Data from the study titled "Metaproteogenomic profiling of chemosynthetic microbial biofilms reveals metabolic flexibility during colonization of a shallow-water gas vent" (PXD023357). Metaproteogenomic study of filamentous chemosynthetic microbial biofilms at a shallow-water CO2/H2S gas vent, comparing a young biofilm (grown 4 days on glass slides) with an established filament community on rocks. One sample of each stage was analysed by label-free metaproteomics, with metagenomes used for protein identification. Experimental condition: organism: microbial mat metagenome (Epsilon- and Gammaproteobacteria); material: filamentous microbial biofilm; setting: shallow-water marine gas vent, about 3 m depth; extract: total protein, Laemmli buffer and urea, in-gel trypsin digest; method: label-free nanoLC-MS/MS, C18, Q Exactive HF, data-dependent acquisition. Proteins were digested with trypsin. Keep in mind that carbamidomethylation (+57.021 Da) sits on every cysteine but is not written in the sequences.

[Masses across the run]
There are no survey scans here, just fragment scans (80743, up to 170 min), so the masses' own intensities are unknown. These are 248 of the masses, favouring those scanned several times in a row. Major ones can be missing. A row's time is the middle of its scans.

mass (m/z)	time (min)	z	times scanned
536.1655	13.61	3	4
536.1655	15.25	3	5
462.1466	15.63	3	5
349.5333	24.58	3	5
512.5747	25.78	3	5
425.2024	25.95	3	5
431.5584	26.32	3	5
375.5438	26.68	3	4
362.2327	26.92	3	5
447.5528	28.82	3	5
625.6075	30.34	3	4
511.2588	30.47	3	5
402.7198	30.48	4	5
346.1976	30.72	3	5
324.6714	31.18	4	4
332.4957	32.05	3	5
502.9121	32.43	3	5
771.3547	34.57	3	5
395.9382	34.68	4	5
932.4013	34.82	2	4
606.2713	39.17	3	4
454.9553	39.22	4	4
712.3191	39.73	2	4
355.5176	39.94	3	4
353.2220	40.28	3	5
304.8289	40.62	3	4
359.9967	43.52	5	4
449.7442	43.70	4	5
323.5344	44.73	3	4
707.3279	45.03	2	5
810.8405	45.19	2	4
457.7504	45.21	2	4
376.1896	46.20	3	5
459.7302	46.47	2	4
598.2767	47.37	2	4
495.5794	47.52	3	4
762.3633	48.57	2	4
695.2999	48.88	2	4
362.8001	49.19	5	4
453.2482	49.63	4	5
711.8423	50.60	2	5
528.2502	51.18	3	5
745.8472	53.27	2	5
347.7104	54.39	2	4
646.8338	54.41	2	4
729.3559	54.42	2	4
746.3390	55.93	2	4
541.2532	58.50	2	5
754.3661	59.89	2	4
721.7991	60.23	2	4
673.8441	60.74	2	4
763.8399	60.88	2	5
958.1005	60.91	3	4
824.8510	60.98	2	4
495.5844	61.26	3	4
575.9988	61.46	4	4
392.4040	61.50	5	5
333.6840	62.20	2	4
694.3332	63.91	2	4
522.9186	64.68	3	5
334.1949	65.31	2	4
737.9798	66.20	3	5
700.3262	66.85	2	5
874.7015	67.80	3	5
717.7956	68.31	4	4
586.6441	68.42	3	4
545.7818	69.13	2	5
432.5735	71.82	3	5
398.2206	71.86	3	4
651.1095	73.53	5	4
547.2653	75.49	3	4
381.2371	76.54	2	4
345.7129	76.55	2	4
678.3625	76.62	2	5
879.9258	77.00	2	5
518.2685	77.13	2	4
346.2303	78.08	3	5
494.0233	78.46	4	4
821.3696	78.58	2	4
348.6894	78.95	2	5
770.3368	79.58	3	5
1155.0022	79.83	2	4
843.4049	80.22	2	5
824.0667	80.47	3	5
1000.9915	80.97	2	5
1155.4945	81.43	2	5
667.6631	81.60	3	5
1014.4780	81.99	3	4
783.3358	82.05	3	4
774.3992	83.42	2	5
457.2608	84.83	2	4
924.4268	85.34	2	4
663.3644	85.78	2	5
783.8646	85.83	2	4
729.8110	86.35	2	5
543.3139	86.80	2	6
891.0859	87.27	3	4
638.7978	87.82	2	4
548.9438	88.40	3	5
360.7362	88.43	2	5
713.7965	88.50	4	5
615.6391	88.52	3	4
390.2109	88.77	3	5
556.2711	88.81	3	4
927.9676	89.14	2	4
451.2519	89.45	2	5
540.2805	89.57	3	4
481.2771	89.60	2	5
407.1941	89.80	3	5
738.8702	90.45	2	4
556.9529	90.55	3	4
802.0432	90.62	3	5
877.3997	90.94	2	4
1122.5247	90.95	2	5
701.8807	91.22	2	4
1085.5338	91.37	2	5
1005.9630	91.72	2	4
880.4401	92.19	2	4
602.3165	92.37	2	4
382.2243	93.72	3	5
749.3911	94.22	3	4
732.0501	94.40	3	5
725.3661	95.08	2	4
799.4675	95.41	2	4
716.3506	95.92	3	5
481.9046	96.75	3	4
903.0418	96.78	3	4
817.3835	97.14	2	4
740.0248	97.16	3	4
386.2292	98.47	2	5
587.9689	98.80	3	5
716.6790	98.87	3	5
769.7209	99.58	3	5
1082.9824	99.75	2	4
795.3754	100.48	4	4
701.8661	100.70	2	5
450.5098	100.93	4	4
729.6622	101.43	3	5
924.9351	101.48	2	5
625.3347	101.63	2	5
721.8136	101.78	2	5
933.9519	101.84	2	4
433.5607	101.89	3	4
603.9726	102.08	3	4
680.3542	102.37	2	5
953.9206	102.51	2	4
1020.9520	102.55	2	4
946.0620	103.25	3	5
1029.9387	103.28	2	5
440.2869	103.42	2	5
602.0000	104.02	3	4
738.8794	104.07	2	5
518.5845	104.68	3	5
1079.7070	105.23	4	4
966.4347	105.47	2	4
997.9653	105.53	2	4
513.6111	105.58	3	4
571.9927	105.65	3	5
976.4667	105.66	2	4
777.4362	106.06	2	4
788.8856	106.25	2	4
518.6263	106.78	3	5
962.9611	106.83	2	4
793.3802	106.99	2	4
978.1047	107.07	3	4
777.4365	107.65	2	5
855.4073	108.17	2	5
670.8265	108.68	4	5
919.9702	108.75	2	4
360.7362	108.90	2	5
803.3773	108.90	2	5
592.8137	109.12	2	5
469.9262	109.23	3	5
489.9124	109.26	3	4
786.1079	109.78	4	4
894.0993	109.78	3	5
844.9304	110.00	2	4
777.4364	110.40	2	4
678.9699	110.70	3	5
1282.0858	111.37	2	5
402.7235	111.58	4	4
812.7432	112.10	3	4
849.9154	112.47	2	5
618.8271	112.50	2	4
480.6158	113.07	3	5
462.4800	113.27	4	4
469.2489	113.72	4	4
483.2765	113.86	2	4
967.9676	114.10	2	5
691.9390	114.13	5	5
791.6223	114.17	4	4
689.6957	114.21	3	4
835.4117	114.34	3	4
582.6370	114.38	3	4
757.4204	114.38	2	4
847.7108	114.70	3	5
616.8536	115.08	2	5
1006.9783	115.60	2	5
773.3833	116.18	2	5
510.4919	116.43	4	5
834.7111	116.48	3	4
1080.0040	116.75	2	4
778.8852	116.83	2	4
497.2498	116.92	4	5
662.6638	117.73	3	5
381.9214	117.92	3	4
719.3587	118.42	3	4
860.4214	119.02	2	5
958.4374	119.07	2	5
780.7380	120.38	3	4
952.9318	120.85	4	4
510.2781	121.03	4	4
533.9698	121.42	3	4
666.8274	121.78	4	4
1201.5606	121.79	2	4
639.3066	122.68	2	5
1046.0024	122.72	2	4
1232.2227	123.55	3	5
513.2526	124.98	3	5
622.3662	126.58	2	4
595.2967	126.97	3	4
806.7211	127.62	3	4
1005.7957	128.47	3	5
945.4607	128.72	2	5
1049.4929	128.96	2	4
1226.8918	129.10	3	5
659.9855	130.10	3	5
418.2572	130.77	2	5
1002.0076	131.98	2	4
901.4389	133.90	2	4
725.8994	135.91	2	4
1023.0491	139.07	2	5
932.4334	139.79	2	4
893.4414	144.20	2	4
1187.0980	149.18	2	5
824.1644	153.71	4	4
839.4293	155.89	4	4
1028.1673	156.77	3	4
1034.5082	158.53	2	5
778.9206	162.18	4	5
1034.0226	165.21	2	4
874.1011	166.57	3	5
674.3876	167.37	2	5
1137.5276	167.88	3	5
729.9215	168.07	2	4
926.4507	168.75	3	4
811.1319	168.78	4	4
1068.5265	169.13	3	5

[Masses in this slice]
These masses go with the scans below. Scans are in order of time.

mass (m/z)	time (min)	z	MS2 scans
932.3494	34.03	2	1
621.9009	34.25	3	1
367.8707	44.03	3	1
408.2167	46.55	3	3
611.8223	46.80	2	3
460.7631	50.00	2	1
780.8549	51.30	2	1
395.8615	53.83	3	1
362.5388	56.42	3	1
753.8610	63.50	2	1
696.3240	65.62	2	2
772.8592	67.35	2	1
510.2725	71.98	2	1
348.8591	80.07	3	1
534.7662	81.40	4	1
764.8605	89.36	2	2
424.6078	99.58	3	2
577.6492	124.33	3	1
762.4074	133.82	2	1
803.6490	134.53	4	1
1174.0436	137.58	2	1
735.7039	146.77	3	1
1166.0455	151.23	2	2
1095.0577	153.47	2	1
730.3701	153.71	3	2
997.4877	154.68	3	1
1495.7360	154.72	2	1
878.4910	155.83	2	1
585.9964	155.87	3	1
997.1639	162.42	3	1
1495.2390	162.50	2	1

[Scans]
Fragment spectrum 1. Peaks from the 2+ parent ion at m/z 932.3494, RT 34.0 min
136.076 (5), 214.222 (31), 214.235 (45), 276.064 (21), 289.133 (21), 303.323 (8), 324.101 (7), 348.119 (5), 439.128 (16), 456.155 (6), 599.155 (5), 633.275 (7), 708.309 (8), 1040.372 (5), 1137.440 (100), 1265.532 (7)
Peak labels: {"708.309": "y6", "1137.440": "y10", "1265.532": "y11 +K", "633.275": "y11 2+", "276.064": "b2 +DC", "439.128": "b3 +Y", "599.155": "b4 +C", "289.133": "internal CK", "324.101": "internal CY", "136.076": "Imm-Y"}
Candidates, best first:
1. DCYCKPGCDNTCGTR 90%

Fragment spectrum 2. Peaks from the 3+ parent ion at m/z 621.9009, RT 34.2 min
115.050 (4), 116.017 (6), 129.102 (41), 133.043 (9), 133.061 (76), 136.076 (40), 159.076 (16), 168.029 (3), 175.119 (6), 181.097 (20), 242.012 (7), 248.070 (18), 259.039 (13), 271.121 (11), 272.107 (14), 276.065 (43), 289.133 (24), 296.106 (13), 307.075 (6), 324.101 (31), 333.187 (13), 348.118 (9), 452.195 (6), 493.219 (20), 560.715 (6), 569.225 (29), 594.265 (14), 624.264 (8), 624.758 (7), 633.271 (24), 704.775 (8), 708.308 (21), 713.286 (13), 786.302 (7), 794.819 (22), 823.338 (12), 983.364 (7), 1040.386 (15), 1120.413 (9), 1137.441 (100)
The same neutral mass as scan 1, in a different charge state and at about the same time. The peaks in common include scan 1's b2, y6, y10 and y11 2+.
Peak labels: {"175.119": "y1 +R", "333.187": "y3 +GT", "493.219": "y4 +C", "594.265": "y5 +T", "708.308": "y6 +N", "823.338": "y7 +D", "983.364": "y8 +C", "1040.386": "y9 +G", "1137.441": "y10 +P", "569.225": "y10 2+", "633.271": "y11 2+ +K", "713.286": "y12 2+ +C", "794.819": "y13 2+ +Y", "276.065": "b2 +DC", "1120.413": "y10-NH3", "560.715": "y10-NH3 2+", "624.264": "y11-H2O 2+", "624.758": "y11-NH3 2+", "704.775": "y12-NH3 2+", "786.302": "y13-NH3 2+", "248.070": "a2", "159.076": "internal GT", "289.133": "internal CK", "296.106": "internal CY-CO", "324.101": "internal CY", "452.195": "internal YCK", "133.043": "Imm-C(cam)", "136.076": "Imm-Y"}
Candidates, best first:
1. DCYCKPGCDNTCGTR 99%

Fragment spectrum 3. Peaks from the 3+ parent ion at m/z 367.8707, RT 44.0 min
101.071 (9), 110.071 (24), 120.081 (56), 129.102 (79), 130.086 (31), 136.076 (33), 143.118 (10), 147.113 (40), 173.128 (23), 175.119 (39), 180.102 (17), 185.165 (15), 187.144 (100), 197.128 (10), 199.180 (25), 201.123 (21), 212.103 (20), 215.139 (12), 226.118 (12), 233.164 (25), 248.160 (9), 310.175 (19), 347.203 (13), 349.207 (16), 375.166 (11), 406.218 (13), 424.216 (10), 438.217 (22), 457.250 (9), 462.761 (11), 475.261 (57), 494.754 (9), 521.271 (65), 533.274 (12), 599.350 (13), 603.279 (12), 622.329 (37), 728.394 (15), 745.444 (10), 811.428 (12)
Peak labels: {"147.113": "y1 +K", "248.160": "y2 +T", "349.207": "y3 +T", "599.350": "y5 +HI", "728.394": "y6 +E", "438.217": "y7 2+ +M(+15.99)", "494.754": "y8 2+ +I", "129.102": "y1-H2O", "130.086": "y1-NH3", "811.428": "y7-CH4SO", "406.218": "y7-CH4SO 2+", "462.761": "y8-CH4SO 2+", "199.180": "a2", "110.071": "Imm-H"}
Candidates, best first:
1. IIM(+15.99)EHITTK 99%

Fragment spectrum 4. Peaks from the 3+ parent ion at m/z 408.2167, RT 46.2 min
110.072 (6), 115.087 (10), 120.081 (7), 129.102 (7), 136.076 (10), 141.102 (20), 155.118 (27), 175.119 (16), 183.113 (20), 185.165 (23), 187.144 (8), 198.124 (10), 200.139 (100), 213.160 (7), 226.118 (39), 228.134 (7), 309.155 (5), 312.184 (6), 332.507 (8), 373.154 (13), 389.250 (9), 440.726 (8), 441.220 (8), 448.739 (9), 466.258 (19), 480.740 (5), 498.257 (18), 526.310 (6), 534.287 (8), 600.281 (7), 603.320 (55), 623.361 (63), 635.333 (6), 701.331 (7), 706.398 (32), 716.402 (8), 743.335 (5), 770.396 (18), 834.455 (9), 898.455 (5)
Peak labels: {"175.119": "y1 +R", "389.250": "y3 +TL", "526.310": "y4 +H", "623.361": "y5 +P", "312.184": "y5 2+", "770.396": "y6 +M(+15.99)", "898.455": "y7 +Q", "498.257": "y8 2+ +P", "332.507": "y8 3+", "228.134": "b2 +NI", "600.281": "b5 +PQM(+15.99)", "706.398": "y6-CH4SO", "834.455": "y7-CH4SO", "440.726": "y7-H2O 2+", "441.220": "y7-NH3 2+", "466.258": "y8-CH4SO 2+", "200.139": "a2", "198.124": "internal PQ-CO", "226.118": "internal PQ", "373.154": "internal PQM(+15.99)", "110.072": "Imm-H"}
Candidates, best first:
1. NIPQM(+15.99)PHTLR 99%

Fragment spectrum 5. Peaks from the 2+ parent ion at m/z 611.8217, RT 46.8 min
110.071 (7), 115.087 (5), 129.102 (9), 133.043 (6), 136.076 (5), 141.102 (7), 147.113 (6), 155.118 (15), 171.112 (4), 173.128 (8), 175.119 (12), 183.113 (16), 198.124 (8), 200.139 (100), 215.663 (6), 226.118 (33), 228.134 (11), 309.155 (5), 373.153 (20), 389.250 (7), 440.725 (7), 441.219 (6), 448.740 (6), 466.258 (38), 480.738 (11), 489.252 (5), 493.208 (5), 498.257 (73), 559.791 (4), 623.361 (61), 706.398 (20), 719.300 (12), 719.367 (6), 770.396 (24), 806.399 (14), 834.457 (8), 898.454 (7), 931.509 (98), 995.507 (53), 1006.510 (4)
The same neutral mass as scan 4, in a different charge state. Recurring here: that scan's b2, y1, y3, y5, y6, y7 and y8 2+.
Peak labels: {"175.119": "y1 +R", "389.250": "y3 +TL", "623.361": "y5 +PH", "770.396": "y6 +M(+15.99)", "898.454": "y7 +Q", "995.507": "y8 +P", "498.257": "y8 2+", "228.134": "b2 +NI", "706.398": "y6-CH4SO", "834.457": "y7-CH4SO", "440.725": "y7-H2O 2+", "441.219": "y7-NH3 2+", "931.509": "y8-CH4SO", "466.258": "y8-CH4SO 2+", "489.252": "y8-H2O 2+", "200.139": "a2", "198.124": "internal PQ-CO", "226.118": "internal PQ", "373.153": "internal PQM(+15.99)", "110.071": "Imm-H"}
Candidates, best first:
1. NIPQM(+15.99)PHTLR 99%

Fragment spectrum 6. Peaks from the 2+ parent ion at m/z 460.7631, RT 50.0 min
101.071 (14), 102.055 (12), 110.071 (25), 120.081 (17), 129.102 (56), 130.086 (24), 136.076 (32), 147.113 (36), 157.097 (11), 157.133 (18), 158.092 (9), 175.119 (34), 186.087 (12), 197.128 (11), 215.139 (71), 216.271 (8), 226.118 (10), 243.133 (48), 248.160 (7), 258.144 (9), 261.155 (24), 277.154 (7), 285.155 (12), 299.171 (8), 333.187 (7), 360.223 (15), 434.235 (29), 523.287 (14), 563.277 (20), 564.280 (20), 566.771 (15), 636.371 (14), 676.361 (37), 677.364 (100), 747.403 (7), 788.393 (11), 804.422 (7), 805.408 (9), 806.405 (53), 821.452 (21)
Peak labels: {"147.113": "y1 +K", "261.155": "y2 +N", "360.223": "y3 +V", "523.287": "y4 +Y", "636.371": "y5 +L", "821.452": "y7 +GQ", "157.097": "b2 +VG", "285.155": "b3 +Q", "130.086": "y1-NH3", "747.403": "y6-NH3", "804.422": "y7-NH3", "129.102": "a2", "299.171": "internal GQL", "101.071": "Imm-Q", "136.076": "Imm-Y"}
Candidates, best first:
1. VGQLYVNK 99%

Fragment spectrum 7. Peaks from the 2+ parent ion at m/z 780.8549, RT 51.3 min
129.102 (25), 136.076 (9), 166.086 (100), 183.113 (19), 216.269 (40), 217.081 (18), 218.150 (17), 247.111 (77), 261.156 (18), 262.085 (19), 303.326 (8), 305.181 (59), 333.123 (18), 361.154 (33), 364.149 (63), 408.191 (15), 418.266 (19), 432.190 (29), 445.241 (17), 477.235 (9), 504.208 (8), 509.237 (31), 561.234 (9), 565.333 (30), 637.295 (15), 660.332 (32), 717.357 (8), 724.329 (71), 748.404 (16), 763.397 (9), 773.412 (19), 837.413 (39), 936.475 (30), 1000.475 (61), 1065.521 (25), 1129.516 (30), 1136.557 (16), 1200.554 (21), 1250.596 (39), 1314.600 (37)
Peak labels: {"261.156": "y2 +NK", "408.191": "y3 +M(+15.99)", "509.237": "y4 +T", "637.295": "y5 +Q", "724.329": "y6 +S", "837.413": "y7 +L", "1000.475": "y8 +Y", "1129.516": "y9 +E", "1200.554": "y10 +A", "1314.600": "y11 +N", "247.111": "b2 +VM(+15.99)", "361.154": "b3 +N", "432.190": "b4 +A", "561.234": "b5 +E", "129.102": "y1-H2O", "445.241": "y4-CH4SO", "660.332": "y6-CH4SO", "773.412": "y7-CH4SO", "936.475": "y8-CH4SO", "1065.521": "y9-CH4SO", "1136.557": "y10-CH4SO", "1250.596": "y11-CH4SO", "183.113": "b2-CH4SO", "262.085": "internal M(+15.99)N", "333.123": "internal M(+15.99)NA", "364.149": "internal AEY", "477.235": "internal AEYL", "136.076": "Imm-Y"}
Candidates, best first:
1. VM(+15.99)NAEYLSQTM(+15.99)NK 99%

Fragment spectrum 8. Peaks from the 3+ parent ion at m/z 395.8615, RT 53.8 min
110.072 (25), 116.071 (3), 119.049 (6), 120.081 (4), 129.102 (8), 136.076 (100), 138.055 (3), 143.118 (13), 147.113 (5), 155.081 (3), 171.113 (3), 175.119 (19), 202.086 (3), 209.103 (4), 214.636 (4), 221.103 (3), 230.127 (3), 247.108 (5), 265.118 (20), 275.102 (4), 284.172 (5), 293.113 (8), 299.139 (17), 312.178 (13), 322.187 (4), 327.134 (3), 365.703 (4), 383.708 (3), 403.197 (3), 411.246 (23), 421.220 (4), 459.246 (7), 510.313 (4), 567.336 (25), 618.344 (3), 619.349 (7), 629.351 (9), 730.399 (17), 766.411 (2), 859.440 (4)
Peak labels: {"175.119": "y1 +R", "312.178": "y2 +H", "411.246": "y3 +V", "510.313": "y4 +V", "567.336": "y5 +G", "284.172": "y5 2+", "730.399": "y6 +Y", "365.703": "y6 2+", "859.440": "y7 +E", "327.134": "b2 +YY", "421.220": "y7-H2O 2+", "299.139": "a2", "265.118": "internal YE-CO", "275.102": "internal YE-H2O", "293.113": "internal YE", "110.072": "Imm-H", "136.076": "Imm-Y"}
Candidates, best first:
1. YYEYGVVHR 99%

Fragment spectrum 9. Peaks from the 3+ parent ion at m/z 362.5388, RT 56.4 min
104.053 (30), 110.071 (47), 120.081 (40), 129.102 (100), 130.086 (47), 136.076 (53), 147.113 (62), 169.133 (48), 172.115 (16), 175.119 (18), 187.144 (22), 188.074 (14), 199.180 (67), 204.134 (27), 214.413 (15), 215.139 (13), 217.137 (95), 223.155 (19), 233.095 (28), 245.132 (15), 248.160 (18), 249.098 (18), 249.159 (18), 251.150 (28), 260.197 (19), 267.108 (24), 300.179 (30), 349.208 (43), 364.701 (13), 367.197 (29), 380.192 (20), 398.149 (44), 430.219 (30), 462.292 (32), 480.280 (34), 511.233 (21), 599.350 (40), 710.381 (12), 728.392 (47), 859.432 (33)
Relative to scan 3, the neutral mass is about 16.00 Da lighter. Recurring here: scan 3's y1, y2, y3, y5 and y6. Shifted by that mass, divided by the ion's charge: that scan's y7 2+ to 430.219.
Peak labels: {"147.113": "y1 +K", "248.160": "y2 +T", "349.208": "y3 +T", "462.292": "y4 +I", "599.350": "y5 +H", "300.179": "y5 2+", "728.392": "y6 +E", "364.701": "y6 2+", "859.432": "y7 +M", "430.219": "y7 2+", "129.102": "y1-H2O", "130.086": "y1-NH3", "710.381": "y6-H2O", "199.180": "a2", "187.144": "internal IT-CO", "215.139": "internal IT", "217.137": "internal IM-CO", "223.155": "internal HI-CO", "245.132": "internal IM", "249.098": "internal EH-H2O", "251.150": "internal HI", "267.108": "internal EH", "380.192": "internal EHI", "398.149": "internal MEH", "511.233": "internal IMEH", "104.053": "Imm-M", "110.071": "Imm-H"}
Candidates, best first:
1. IIMEHITTK 99%

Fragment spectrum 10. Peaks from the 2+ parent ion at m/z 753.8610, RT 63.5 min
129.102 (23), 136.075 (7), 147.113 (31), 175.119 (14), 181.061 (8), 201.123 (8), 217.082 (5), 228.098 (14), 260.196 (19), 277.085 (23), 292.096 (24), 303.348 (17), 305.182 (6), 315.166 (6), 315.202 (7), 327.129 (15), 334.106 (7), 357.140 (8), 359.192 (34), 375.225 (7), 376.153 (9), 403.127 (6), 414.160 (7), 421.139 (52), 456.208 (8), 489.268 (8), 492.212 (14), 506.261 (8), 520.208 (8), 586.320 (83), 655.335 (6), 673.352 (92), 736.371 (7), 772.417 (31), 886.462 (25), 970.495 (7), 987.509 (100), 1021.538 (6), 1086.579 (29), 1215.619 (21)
Peak labels: {"147.113": "y1 +K", "260.196": "y2 +L", "375.225": "y3 +D", "489.268": "y4 +N", "586.320": "y5 +P", "673.352": "y6 +S", "772.417": "y7 +V", "886.462": "y8 +N", "987.509": "y9 +T", "1086.579": "y10 +V", "1215.619": "y11 +E", "292.096": "b3 +SGM(+15.99)", "421.139": "b4 +E", "520.208": "b5 +V", "129.102": "y1-H2O", "655.335": "y6-H2O", "228.098": "b3-CH4SO", "357.140": "b4-CH4SO", "403.127": "b4-H2O", "456.208": "b5-CH4SO", "492.212": "a5", "201.123": "internal VT", "277.085": "internal M(+15.99)E", "315.166": "internal VTN", "327.129": "internal PND", "334.106": "internal GM(+15.99)E", "376.153": "internal M(+15.99)EV", "414.160": "internal SPND"}
Candidates, best first:
1. SGM(+15.99)EVTNVSPNDLK 99%

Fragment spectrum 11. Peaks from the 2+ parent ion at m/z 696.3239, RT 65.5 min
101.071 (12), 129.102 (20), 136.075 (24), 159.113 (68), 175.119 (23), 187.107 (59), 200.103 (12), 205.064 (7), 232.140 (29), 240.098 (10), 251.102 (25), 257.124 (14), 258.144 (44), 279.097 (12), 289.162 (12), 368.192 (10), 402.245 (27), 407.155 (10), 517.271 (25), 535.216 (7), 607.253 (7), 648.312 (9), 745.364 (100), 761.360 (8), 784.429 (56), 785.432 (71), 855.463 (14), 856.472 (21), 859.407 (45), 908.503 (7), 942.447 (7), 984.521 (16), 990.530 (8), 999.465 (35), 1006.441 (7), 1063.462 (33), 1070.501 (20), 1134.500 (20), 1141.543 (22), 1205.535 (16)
Peak labels: {"175.119": "y1 +R", "289.162": "y2 +N", "402.245": "y3 +L", "517.271": "y4 +D", "648.312": "y5 +M", "745.364": "y6 +P", "859.407": "y7 +N", "1006.441": "y8 +M(+15.99)", "1063.462": "y9 +G", "1134.500": "y10 +A", "1205.535": "y11 +A", "187.107": "b2 +SV", "258.144": "b3 +A", "942.447": "y8-CH4SO", "999.465": "y9-CH4SO", "1070.501": "y10-CH4SO", "1141.543": "y11-CH4SO", "368.192": "b5-H2O", "159.113": "a2", "200.103": "internal AAG", "205.064": "internal GM(+15.99)"}
Candidates, best first:
1. SVAAGM(+15.99)NPMDLNR 99%

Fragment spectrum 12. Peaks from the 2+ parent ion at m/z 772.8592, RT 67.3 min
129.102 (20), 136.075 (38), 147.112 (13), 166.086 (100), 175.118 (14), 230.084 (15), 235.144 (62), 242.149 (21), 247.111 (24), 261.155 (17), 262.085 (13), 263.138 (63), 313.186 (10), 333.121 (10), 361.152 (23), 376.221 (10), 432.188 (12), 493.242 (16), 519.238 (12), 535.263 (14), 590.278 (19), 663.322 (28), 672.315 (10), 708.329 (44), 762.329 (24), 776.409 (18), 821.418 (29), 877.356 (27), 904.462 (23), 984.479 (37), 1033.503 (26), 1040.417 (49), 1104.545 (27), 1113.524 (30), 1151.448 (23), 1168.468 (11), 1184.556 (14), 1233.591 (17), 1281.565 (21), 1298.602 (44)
Against scan 7, this peptide measures about 15.99 Da lighter. Recurring here: that scan's b2, b3, b4 and y2. Shifted by that mass: that scan's y4 to 493.242, y6 to 708.329, y7 to 821.418, y8 to 984.479, y9 to 1113.524.
Peak labels: {"147.112": "y1 +K", "261.155": "y2 +N", "493.242": "y4 +TM", "708.329": "y6 +SQ", "821.418": "y7 +L", "984.479": "y8 +Y", "1113.524": "y9 +E", "1184.556": "y10 +A", "1298.602": "y11 +N", "247.111": "b2 +VM(+15.99)", "361.152": "b3 +N", "432.188": "b4 +A", "129.102": "y1-H2O", "1281.565": "y11-NH3", "333.121": "internal M(+15.99)NA", "136.075": "Imm-Y"}
Candidates, best first:
1. VM(+15.99)NAEYLSQTMNK 99%

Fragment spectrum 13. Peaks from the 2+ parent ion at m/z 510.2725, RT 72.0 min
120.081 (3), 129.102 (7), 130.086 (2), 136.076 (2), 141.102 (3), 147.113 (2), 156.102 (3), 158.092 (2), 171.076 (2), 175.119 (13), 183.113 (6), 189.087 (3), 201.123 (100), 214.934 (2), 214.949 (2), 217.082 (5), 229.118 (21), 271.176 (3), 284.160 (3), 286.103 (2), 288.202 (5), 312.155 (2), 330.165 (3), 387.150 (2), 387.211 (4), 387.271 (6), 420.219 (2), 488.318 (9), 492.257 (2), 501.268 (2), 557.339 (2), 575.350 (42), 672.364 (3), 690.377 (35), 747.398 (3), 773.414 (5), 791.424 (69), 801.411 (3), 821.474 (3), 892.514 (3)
Peak labels: {"175.119": "y1 +R", "288.202": "y2 +L", "387.271": "y3 +V", "488.318": "y4 +T", "575.350": "y5 +S", "690.377": "y6 +D", "791.424": "y7 +T", "229.118": "b2 +DL", "330.165": "b3 +T", "158.092": "y1-NH3", "271.176": "y2-NH3", "557.339": "y5-H2O", "672.364": "y6-H2O", "773.414": "y7-H2O", "387.211": "y7-H2O 2+", "312.155": "b3-H2O", "201.123": "a2", "501.268": "p-H2O 2+", "171.076": "internal ST-H2O", "189.087": "internal ST", "217.082": "internal TD"}
Candidates, best first:
1. DLTDSTVLR 99%

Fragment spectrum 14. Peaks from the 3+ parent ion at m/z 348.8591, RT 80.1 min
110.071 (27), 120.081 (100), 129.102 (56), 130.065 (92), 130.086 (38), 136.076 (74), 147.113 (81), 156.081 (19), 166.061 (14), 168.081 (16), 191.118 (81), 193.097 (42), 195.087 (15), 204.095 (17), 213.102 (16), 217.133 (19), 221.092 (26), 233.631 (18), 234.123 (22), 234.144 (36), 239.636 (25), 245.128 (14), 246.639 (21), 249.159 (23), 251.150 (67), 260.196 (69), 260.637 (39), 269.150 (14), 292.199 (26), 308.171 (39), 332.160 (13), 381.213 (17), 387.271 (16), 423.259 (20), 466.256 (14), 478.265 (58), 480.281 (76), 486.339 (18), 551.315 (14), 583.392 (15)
Peak labels: {"147.113": "y1 +K", "260.196": "y2 +I", "423.259": "y3 +Y", "480.281": "y4 +G", "551.315": "y5 +A", "251.150": "b2 +LH", "308.171": "b3 +G", "129.102": "y1-H2O", "130.086": "y1-NH3", "110.071": "Imm-H", "136.076": "Imm-Y"}
Candidates, best first:
1. LHGWAGYIK 99%

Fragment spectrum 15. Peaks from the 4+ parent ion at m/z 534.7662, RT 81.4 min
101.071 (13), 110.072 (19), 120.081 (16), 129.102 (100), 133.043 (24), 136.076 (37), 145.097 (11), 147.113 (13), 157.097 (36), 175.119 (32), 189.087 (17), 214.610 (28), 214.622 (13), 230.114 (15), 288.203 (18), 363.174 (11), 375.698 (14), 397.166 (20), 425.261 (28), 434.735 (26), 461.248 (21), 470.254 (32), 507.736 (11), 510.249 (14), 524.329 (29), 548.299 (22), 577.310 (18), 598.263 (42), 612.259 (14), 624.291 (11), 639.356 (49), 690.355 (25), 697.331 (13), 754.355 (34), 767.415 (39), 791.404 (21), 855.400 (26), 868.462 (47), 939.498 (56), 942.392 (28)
Peak labels: {"175.119": "y1 +R", "288.203": "y2 +L", "425.261": "y3 +H", "524.329": "y4 +V", "639.356": "y5 +D", "767.415": "y6 +Q", "868.462": "y7 +T", "434.735": "y7 2+", "939.498": "y8 +A", "470.254": "y8 2+", "548.299": "y10 2+ +GV", "397.166": "b3 +VCH", "510.249": "b4 +L", "624.291": "b5 +N", "363.174": "b6 2+ +T", "942.392": "b8 +CG", "375.698": "y6-NH3 2+", "461.248": "y8-H2O 2+", "129.102": "internal GV-CO", "157.097": "internal GV", "230.114": "internal TQ", "101.071": "Imm-Q", "110.072": "Imm-H", "133.043": "Imm-C(cam)"}
Candidates, best first:
1. VCHLNTCGVGVATQDVHLR 99%

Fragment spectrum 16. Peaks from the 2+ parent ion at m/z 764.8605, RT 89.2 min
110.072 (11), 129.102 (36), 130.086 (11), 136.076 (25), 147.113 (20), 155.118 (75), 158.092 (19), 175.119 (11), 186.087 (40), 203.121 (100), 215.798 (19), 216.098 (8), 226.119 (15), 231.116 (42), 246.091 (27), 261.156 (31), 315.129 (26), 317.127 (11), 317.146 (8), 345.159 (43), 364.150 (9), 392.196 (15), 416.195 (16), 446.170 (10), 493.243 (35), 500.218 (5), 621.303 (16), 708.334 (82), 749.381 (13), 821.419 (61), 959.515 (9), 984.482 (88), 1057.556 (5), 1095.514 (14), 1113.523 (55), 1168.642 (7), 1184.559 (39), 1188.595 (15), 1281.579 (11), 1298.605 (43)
Against scan 12, the neutral mass is about 16.00 Da lighter. Shared peaks include scan 12's y2, y4, y6, y7, y8, y9, y10 and y11. Moved by the same mass: scan 12's b2 to 231.116, b3 to 345.159, b4 to 416.195.
Peak labels: {"147.113": "y1 +K", "261.156": "y2 +N", "392.196": "y3 +M", "493.243": "y4 +T", "621.303": "y5 +Q", "708.334": "y6 +S", "821.419": "y7 +L", "984.482": "y8 +Y", "1113.523": "y9 +E", "1184.559": "y10 +A", "1298.605": "y11 +N", "231.116": "b2 +VM", "345.159": "b3 +N", "416.195": "b4 +A", "129.102": "y1-H2O", "130.086": "y1-NH3", "1095.514": "y9-H2O", "1281.579": "y11-NH3", "203.121": "a2", "158.092": "internal NA-CO", "186.087": "internal NA", "216.098": "internal SQ", "246.091": "internal MN", "315.129": "internal NAE", "317.127": "internal MNA", "317.146": "internal SQT", "364.150": "internal AEY", "446.170": "internal MNAE", "136.076": "Imm-Y"}
Candidates, best first:
1. VMNAEYLSQTMNK 99%

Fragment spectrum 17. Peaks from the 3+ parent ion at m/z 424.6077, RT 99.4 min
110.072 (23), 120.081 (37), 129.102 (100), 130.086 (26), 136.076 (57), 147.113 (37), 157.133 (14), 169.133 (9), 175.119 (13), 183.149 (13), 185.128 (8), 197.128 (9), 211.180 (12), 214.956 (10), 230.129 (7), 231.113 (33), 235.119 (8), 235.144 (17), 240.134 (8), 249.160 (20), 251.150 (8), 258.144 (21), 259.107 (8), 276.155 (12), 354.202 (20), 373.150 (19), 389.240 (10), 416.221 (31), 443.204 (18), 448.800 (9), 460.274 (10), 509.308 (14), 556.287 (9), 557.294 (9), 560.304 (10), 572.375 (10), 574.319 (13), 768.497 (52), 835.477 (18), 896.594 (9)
Peak labels: -
Candidates, best first: unassigned

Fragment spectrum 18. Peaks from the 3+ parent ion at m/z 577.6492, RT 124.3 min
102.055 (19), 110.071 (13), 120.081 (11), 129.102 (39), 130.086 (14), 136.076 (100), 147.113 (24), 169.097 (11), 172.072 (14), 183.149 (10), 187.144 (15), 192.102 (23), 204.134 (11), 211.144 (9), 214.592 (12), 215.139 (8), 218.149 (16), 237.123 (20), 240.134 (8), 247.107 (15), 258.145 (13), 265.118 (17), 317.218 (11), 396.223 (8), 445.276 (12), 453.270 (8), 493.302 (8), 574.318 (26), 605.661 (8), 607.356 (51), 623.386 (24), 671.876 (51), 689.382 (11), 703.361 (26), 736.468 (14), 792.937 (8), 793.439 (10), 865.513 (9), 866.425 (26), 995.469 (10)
Peak labels: {"147.113": "y1 +K", "218.149": "y2 +A", "445.276": "y4 +NL", "574.318": "y5 +E", "703.361": "y6 +E", "866.425": "y7 +Y", "995.469": "y8 +E", "172.072": "b2 +GN", "623.386": "b6", "736.468": "b7 +L", "865.513": "b8 +E", "129.102": "y1-H2O", "130.086": "y1-NH3", "396.223": "b4-NH3", "183.149": "internal PL-CO", "211.144": "internal PL", "453.270": "internal PLLE", "102.055": "Imm-E", "136.076": "Imm-Y"}
Candidates, best first:
1. GNLKPLLEYEENLAK 99%

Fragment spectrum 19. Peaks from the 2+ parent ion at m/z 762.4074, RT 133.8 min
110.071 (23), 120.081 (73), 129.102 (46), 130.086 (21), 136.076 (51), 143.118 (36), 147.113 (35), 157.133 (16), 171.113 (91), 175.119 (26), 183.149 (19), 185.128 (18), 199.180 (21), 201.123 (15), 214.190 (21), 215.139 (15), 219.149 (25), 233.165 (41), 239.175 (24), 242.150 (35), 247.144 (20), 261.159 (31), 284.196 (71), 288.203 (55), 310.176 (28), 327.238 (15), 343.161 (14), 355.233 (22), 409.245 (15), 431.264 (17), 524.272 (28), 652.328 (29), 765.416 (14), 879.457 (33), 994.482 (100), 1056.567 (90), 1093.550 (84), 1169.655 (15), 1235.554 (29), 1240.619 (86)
Peak labels: {"147.113": "y1 +K", "310.176": "y2 +Y", "409.245": "y3 +V", "524.272": "y4 +D", "652.328": "y5 +Q", "765.416": "y6 +L", "879.457": "y7 +N", "994.482": "y8 +D", "1093.550": "y9 +V", "1240.619": "y10 +F", "171.113": "b2 +VA", "284.196": "b3 +I", "431.264": "b4 +F", "129.102": "y1-H2O", "130.086": "y1-NH3", "143.118": "a2", "157.133": "internal AI-CO", "185.128": "internal AI", "219.149": "internal FV-CO", "233.165": "internal IF-CO", "242.150": "internal LQ", "247.144": "internal FV", "261.159": "internal IF", "343.161": "internal DNL", "120.081": "Imm-F", "136.076": "Imm-Y"}
Candidates, best first:
1. VAIFVDNLQDVYK 99%

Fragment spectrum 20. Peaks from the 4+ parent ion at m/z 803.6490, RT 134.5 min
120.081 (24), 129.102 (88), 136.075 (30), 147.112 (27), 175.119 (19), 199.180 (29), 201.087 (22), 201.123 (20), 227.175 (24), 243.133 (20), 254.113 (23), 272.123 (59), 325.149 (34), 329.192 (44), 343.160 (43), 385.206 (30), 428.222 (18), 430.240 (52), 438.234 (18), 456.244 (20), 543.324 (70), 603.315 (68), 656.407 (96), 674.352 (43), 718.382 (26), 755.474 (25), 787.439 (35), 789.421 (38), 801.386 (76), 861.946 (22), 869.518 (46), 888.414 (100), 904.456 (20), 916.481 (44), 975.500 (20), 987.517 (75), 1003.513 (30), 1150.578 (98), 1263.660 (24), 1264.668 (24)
Peak labels: {"147.112": "y1 +K", "428.222": "y4 +HGS", "801.386": "y7 +PFE", "888.414": "y8 +S", "975.500": "b18 2+", "129.102": "y1-H2O", "120.081": "Imm-F"}
Candidates, best first:
1. VKDLGFDLLVHSNPEGIDM(+15.99)NISPFEHGSK 60%

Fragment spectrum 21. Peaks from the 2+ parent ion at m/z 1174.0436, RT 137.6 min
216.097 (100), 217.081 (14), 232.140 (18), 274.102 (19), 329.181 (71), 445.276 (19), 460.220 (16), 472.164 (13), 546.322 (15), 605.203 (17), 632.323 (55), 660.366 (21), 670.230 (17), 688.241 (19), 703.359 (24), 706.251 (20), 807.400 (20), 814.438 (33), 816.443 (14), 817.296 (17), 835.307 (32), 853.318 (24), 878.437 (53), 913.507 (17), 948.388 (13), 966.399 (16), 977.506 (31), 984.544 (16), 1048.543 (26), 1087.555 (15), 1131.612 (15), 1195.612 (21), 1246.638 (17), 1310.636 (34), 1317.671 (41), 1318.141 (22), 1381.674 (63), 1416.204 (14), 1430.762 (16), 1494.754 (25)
Peak labels: {"445.276": "y4", "546.322": "y5 +T", "660.366": "y6 +N", "807.400": "y7 +M(+15.99)", "878.437": "y8 +A", "977.506": "y9 +V", "1048.543": "y10 +A", "1195.612": "y11 +F", "1310.636": "y12 +D", "1381.674": "y13 +A", "1494.754": "y14 +I", "274.102": "b3 +SGE", "605.203": "b6 +SED", "706.251": "b7 +T", "853.318": "b8 +F", "966.399": "b9 +I", "814.438": "y8-CH4SO", "913.507": "y9-CH4SO", "984.544": "y10-CH4SO", "1131.612": "y11-CH4SO", "1246.638": "y12-CH4SO", "1317.671": "y13-CH4SO", "1430.762": "y14-CH4SO", "472.164": "b5-H2O", "688.241": "b7-H2O", "835.307": "b8-H2O", "948.388": "b9-H2O", "216.097": "internal NT", "217.081": "internal ES"}
Candidates, best first:
1. SGESEDTFIADFAVAM(+15.99)NTGQIK 99%

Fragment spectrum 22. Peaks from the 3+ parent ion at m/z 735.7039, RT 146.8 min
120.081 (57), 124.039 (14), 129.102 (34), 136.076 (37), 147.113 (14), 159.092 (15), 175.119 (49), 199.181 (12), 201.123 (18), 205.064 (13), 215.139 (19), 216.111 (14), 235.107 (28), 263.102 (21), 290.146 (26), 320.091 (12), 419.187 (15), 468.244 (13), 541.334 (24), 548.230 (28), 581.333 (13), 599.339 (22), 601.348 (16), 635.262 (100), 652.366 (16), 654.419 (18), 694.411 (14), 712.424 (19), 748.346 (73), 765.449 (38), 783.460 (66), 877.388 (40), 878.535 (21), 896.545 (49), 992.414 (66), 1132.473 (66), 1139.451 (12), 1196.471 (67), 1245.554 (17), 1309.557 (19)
Peak labels: {"175.119": "y1 +R", "290.146": "y2 +D", "419.187": "y3 +E", "548.230": "y4 +E", "635.262": "y5 +S", "748.346": "y6 +L", "877.388": "y7 +E", "992.414": "y8 +D", "1139.451": "y9 +M(+15.99)", "1196.471": "y10 +G", "1309.557": "y11 +L", "599.339": "b5", "712.424": "b6 +I", "783.460": "b7 +A", "896.545": "b8 +I", "1132.473": "y10-CH4SO", "1245.554": "y11-CH4SO", "468.244": "b4-H2O", "581.333": "b5-H2O", "694.411": "b6-H2O", "765.449": "b7-H2O", "878.535": "b8-H2O", "215.139": "a2", "201.123": "internal LS", "205.064": "internal GM(+15.99)", "320.091": "internal GM(+15.99)D"}
Candidates, best first:
1. ELKDIIAILGM(+15.99)DELSEEDR 99%

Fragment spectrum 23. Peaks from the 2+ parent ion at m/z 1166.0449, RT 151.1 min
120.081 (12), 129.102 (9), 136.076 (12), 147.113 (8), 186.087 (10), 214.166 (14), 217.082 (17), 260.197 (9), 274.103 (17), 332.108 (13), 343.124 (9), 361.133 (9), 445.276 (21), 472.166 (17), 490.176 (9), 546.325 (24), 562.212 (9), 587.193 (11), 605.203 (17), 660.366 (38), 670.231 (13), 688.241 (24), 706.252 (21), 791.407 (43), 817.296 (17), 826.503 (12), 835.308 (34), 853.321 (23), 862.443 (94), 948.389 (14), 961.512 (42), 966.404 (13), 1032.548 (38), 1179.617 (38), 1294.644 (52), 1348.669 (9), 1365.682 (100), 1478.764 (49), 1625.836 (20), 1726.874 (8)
Against scan 21, this peptide measures about 16.00 Da lighter. Shared peaks include scan 21's b3, b6, b7, b8, b9, y4, y5 and y6. Moved by the same mass: that scan's y7 to 791.407, y8 to 862.443, y9 to 961.512, y10 to 1032.548, y11 to 1179.617.
Peak labels: {"147.113": "y1 +K", "260.197": "y2 +I", "445.276": "y4 +GQ", "546.325": "y5 +T", "660.366": "y6 +N", "791.407": "y7 +M", "862.443": "y8 +A", "961.512": "y9 +V", "1032.548": "y10 +A", "1179.617": "y11 +F", "1294.644": "y12 +D", "1365.682": "y13 +A", "1478.764": "y14 +I", "1625.836": "y15 +F", "1726.874": "y16 +T", "274.103": "b3 +SGE", "361.133": "b4 +S", "490.176": "b5 +E", "605.203": "b6 +D", "706.252": "b7 +T", "853.321": "b8 +F", "966.404": "b9 +I", "129.102": "y1-H2O", "343.124": "b4-H2O", "472.166": "b5-H2O", "587.193": "b6-H2O", "688.241": "b7-H2O", "835.308": "b8-H2O", "948.389": "b9-H2O", "186.087": "internal GQ", "217.082": "internal ES", "332.108": "internal SED", "120.081": "Imm-F"}
Candidates, best first:
1. SGESEDTFIADFAVAMNTGQIK 99%

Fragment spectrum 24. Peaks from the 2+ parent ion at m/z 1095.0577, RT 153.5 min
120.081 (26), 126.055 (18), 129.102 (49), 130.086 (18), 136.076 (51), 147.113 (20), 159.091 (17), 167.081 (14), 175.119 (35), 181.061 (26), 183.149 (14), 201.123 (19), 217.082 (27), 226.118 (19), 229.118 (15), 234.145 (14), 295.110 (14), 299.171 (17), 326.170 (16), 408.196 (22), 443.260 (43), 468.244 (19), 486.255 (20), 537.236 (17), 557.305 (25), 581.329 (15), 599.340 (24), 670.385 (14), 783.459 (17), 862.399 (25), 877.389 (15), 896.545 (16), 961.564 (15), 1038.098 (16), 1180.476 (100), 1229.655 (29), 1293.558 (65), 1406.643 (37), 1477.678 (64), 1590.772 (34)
Compared with scan 22, the neutral mass is about 15.99 Da lighter. Recurring here: that scan's b5, b7, b8, y1 and y7. Shifted by that mass: scan 22's y10 to 1180.476, y11 to 1293.558.
Peak labels: {"175.119": "y1 +R", "877.389": "y7", "1180.476": "y10 +GMD", "1293.558": "y11 +L", "1406.643": "y12 +I", "1477.678": "y13 +A", "1590.772": "y14 +I", "486.255": "b4", "599.340": "b5 +I", "783.459": "b7 +IA", "896.545": "b8 +I", "468.244": "b4-H2O", "581.329": "b5-H2O", "201.123": "internal LS", "217.082": "internal SE", "229.118": "internal DI"}
Candidates, best first:
1. ELKDIIAILGMDELSEEDR 90%

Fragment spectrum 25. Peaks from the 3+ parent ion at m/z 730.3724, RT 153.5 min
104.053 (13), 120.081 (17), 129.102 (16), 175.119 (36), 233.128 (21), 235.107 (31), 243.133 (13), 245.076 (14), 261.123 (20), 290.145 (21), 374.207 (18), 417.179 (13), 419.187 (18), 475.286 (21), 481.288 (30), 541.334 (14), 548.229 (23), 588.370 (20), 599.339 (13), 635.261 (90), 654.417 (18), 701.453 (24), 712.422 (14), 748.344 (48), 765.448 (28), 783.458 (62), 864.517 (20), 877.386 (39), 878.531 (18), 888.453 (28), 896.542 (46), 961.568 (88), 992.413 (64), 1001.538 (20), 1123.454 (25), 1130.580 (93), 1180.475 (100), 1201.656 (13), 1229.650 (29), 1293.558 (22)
Same neutral mass as scan 24, at another charge and at about the same time. The peaks in common include that scan's b5, b7, b8, y1, y7, y10 and y11.
Peak labels: {"175.119": "y1 +R", "290.145": "y2 +D", "419.187": "y3 +E", "548.229": "y4 +E", "635.261": "y5 +S", "748.344": "y6 +L", "877.386": "y7 +E", "992.413": "y8 +D", "1123.454": "y9 +M", "1180.475": "y10 +G", "1293.558": "y11 +L", "243.133": "b2 +EL", "599.339": "b5 +KDI", "712.422": "b6 +I", "783.458": "b7 +A", "896.542": "b8 +I", "765.448": "b7-H2O", "878.531": "b8-H2O", "245.076": "internal DE", "417.179": "internal LGMD", "104.053": "Imm-M"}
Candidates, best first:
1. ELKDIIAILGMDELSEEDR 99%

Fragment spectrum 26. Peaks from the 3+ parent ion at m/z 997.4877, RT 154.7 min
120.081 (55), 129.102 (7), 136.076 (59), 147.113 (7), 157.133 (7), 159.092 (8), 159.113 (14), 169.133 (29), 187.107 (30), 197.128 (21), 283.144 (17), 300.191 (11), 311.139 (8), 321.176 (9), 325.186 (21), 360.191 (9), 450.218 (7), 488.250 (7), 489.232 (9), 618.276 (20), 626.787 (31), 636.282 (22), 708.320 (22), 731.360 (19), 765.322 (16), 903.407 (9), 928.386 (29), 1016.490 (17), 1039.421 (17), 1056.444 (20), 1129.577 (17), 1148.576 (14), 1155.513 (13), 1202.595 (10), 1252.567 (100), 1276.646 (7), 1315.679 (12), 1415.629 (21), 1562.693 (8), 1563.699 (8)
Peak labels: {"147.113": "y1 +K", "321.176": "y3 +SS", "450.218": "y4 +E", "636.282": "y6 +GE", "765.322": "y7 +E", "928.386": "y8 +Y", "1056.444": "y9 +Q", "1155.513": "y10 +V", "1252.567": "y11 +P", "626.787": "y11 2+", "1415.629": "y12 +Y", "708.320": "y12 2+", "1562.693": "y13 +F", "187.107": "b2 +SV", "300.191": "b3 +L", "1202.595": "b11", "1315.679": "b12 +L", "129.102": "y1-H2O", "618.276": "y6-H2O", "1039.421": "y9-NH3", "159.113": "a2", "169.133": "internal PV-CO", "197.128": "internal PV", "283.144": "internal FY-CO", "311.139": "internal FY", "325.186": "internal PVQ", "360.191": "internal PVY", "488.250": "internal YPVQ", "489.232": "internal PVYE", "731.360": "internal PVYEEL", "120.081": "Imm-F", "136.076": "Imm-Y", "1563.699": "y13 isotope"}
Candidates, best first:
1. SVLPVYEELN(+0.98)GLLFYPVQYEGEESSK 85%

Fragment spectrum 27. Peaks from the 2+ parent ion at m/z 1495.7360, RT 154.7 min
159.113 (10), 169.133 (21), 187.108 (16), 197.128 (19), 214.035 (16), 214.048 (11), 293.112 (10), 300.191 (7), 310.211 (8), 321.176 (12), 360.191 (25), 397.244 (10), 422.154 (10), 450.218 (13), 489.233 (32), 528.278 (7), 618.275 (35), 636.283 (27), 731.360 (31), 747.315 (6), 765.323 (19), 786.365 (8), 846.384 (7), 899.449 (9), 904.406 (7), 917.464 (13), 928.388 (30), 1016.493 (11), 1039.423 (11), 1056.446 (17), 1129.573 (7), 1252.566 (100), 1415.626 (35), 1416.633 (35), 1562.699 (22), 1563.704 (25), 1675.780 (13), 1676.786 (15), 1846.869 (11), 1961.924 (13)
The same neutral mass as scan 26, at another charge and at about the same time. Recurring here: that scan's y4, y6, y7, y8, y9, y11, y12 and y13.
Peak labels: {"321.176": "y3 +SSK", "450.218": "y4 +E", "636.283": "y6 +GE", "765.323": "y7 +E", "928.388": "y8 +Y", "1056.446": "y9 +Q", "1252.566": "y11 +PV", "1415.626": "y12 +Y", "1562.699": "y13 +F", "1675.780": "y14 +L", "187.108": "b2 +SV", "300.191": "b3 +L", "397.244": "b4 +P", "917.464": "b8", "618.275": "y6-H2O", "747.315": "y7-H2O", "1039.423": "y9-NH3", "899.449": "b8-H2O", "159.113": "a2", "169.133": "internal PV-CO", "197.128": "internal PV", "293.112": "internal YE", "310.211": "internal VLP", "360.191": "internal PVY", "422.154": "internal YEE", "489.233": "internal PVYE", "731.360": "internal PVYEEL", "1416.633": "y12 isotope", "1563.704": "y13 isotope", "1676.786": "y14 isotope"}
Candidates, best first:
1. SVLPVYEELN(+0.98)GLLFYPVQYEGEESSK 75%
2. SVLPVYEELNGLLFYPVQYEGEESSK as its M+1 isotope 15%

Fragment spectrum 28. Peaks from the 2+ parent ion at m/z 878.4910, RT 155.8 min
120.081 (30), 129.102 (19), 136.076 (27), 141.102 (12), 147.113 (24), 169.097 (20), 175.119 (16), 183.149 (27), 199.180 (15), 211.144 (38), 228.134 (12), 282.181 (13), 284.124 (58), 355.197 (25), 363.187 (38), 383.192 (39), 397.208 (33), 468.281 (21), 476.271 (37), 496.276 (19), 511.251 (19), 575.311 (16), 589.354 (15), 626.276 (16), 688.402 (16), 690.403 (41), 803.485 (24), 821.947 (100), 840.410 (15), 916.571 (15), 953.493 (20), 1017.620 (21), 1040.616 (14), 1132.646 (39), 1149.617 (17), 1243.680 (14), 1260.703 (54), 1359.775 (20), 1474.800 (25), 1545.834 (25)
Peak labels: {"147.113": "y1 +K", "363.187": "y3 +SE", "476.271": "y4 +L", "589.354": "y5 +L", "690.403": "y6 +T", "803.485": "y7 +I", "916.571": "y8 +L", "1017.620": "y9 +T", "1132.646": "y10 +D", "1260.703": "y11 +Q", "1359.775": "y12 +V", "1474.800": "y13 +D", "1545.834": "y14 +A", "821.947": "y15 2+ +P", "211.144": "b2 +IP", "282.181": "b3 +A", "397.208": "b4 +D", "496.276": "b5 +V", "840.410": "b8 +QDT", "953.493": "b9 +L", "129.102": "y1-H2O", "1243.680": "y11-NH3", "1149.617": "b11-H2O", "183.149": "a2", "468.281": "a5", "141.102": "internal PA-CO", "169.097": "internal PA", "228.134": "internal VQ", "284.124": "internal PAD", "383.192": "internal PADV", "511.251": "internal PADVQ", "626.276": "internal PADVQD"}
Candidates, best first:
1. IPADVQDTLITLLSEK 99%

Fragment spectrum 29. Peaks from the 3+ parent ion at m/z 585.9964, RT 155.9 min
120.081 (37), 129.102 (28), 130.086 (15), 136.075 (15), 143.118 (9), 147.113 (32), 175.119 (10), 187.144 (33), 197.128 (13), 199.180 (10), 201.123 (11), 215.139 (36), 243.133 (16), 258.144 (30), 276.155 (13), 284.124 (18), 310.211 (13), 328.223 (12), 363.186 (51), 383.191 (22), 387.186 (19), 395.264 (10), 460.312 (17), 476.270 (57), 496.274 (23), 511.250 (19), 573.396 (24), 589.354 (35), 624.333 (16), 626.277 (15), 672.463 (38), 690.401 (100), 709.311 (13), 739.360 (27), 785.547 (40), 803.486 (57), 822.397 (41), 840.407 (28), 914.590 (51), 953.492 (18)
The same neutral mass as scan 28, at another charge and at about the same time. The peaks in common include that scan's b8, b9, y1, y3, y4, y5, y6 and y7.
Peak labels: {"147.113": "y1 +K", "276.155": "y2 +E", "363.186": "y3 +S", "476.270": "y4 +L", "589.354": "y5 +L", "690.401": "y6 +T", "803.486": "y7 +I", "496.274": "b5", "624.333": "b6 +Q", "739.360": "b7 +D", "840.407": "b8 +T", "953.492": "b9 +L", "129.102": "y1-H2O", "130.086": "y1-NH3", "258.144": "y2-H2O", "822.397": "b8-H2O", "187.144": "internal TL-CO", "197.128": "internal TL-H2O", "201.123": "internal LS", "215.139": "internal TL", "284.124": "internal PAD", "310.211": "internal TLI-H2O", "328.223": "internal TLI", "383.191": "internal PADV", "511.250": "internal PADVQ", "626.277": "internal PADVQD"}
Candidates, best first:
1. IPADVQDTLITLLSEK 99%

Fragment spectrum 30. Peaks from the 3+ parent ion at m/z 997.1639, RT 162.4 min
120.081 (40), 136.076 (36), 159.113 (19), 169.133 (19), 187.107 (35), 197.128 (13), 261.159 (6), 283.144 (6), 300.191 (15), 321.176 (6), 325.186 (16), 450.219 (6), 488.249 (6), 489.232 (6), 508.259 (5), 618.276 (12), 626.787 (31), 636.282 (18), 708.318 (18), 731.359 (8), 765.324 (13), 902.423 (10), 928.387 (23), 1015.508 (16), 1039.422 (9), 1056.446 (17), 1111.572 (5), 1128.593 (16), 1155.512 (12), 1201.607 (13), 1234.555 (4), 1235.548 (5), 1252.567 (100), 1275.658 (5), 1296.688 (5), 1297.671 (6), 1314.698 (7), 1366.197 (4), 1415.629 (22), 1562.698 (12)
Against scan 26, the neutral mass is about 0.97 Da lighter. Shared peaks include scan 26's y8, y9, y10, y11, y11 2+, y12, y12 2+ and y13. Shifted by that mass: that scan's b11 to 1201.607, b12 to 1314.698.
Peak labels: {"321.176": "y3 +SSK", "450.219": "y4 +E", "636.282": "y6 +GE", "765.324": "y7 +E", "928.387": "y8 +Y", "1056.446": "y9 +Q", "1155.512": "y10 +V", "1252.567": "y11 +P", "626.787": "y11 2+", "1415.629": "y12 +Y", "708.318": "y12 2+", "1562.698": "y13 +F", "187.107": "b2 +SV", "300.191": "b3 +L", "1201.607": "b11", "1314.698": "b12 +L", "618.276": "y6-H2O", "1039.422": "y9-NH3", "1234.555": "y11-H2O", "1235.548": "y11-NH3", "1296.688": "b12-H2O", "1297.671": "b12-NH3", "159.113": "a2", "169.133": "internal PV-CO", "197.128": "internal PV", "261.159": "internal LF", "325.186": "internal PVQ", "488.249": "internal YPVQ", "489.232": "internal PVYE", "731.359": "internal PVYEEL", "120.081": "Imm-F", "136.076": "Imm-Y"}
Candidates, best first:
1. SVLPVYEELNGLLFYPVQYEGEESSK 99%

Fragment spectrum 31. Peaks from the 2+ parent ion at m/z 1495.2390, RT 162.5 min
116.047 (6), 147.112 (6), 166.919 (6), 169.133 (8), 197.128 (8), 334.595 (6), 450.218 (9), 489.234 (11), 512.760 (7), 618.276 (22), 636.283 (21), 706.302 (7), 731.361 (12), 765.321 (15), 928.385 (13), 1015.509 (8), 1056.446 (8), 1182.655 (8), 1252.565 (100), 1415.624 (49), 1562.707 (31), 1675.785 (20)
Same neutral mass as scan 30, in a different charge state and at about the same time. Shared peaks include scan 30's y4, y6, y7, y8, y9, y11, y12 and y13.
Peak labels: {"147.112": "y1 +K", "450.218": "y4 +ESS", "636.283": "y6 +GE", "765.321": "y7 +E", "928.385": "y8 +Y", "1056.446": "y9 +Q", "1252.565": "y11 +PV", "1415.624": "y12 +Y", "1562.707": "y13 +F", "1675.785": "y14 +L", "618.276": "y6-H2O", "169.133": "internal PV-CO", "197.128": "internal PV", "489.234": "internal PVYE", "731.361": "internal PVYEEL"}
Candidates, best first:
1. SVLPVYEELNGLLFYPVQYEGEESSK 90%

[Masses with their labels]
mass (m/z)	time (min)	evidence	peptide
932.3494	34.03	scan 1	DCYCKPGCDNTCGTR
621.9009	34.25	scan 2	DCYCKPGCDNTCGTR
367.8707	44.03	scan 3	IIM(+15.99)EHITTK
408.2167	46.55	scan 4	NIPQM(+15.99)PHTLR
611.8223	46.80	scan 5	NIPQM(+15.99)PHTLR
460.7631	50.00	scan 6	VGQLYVNK
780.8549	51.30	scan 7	VM(+15.99)NAEYLSQTM(+15.99)NK
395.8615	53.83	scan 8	YYEYGVVHR
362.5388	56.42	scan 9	IIMEHITTK
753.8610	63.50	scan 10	SGM(+15.99)EVTNVSPNDLK
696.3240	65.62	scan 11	SVAAGM(+15.99)NPMDLNR
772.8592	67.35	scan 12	VM(+15.99)NAEYLSQTMNK
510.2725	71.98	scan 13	DLTDSTVLR
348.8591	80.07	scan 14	LHGWAGYIK
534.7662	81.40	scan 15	VCHLNTCGVGVATQDVHLR
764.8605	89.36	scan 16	VMNAEYLSQTMNK
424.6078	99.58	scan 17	unassigned
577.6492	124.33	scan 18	GNLKPLLEYEENLAK
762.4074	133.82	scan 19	VAIFVDNLQDVYK
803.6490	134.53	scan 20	VKDLGFDLLVHSNPEGIDM(+15.99)NISPFEHGSK (uncertain)
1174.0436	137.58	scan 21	SGESEDTFIADFAVAM(+15.99)NTGQIK
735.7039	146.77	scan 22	ELKDIIAILGM(+15.99)DELSEEDR
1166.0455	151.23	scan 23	SGESEDTFIADFAVAMNTGQIK
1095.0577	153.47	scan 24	ELKDIIAILGMDELSEEDR
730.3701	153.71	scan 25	ELKDIIAILGMDELSEEDR
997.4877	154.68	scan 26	SVLPVYEELN(+0.98)GLLFYPVQYEGEESSK
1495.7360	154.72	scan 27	SVLPVYEELN(+0.98)GLLFYPVQYEGEESSK (uncertain)
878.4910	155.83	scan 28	IPADVQDTLITLLSEK
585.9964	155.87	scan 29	IPADVQDTLITLLSEK
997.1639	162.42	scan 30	SVLPVYEELNGLLFYPVQYEGEESSK
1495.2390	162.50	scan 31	SVLPVYEELNGLLFYPVQYEGEESSK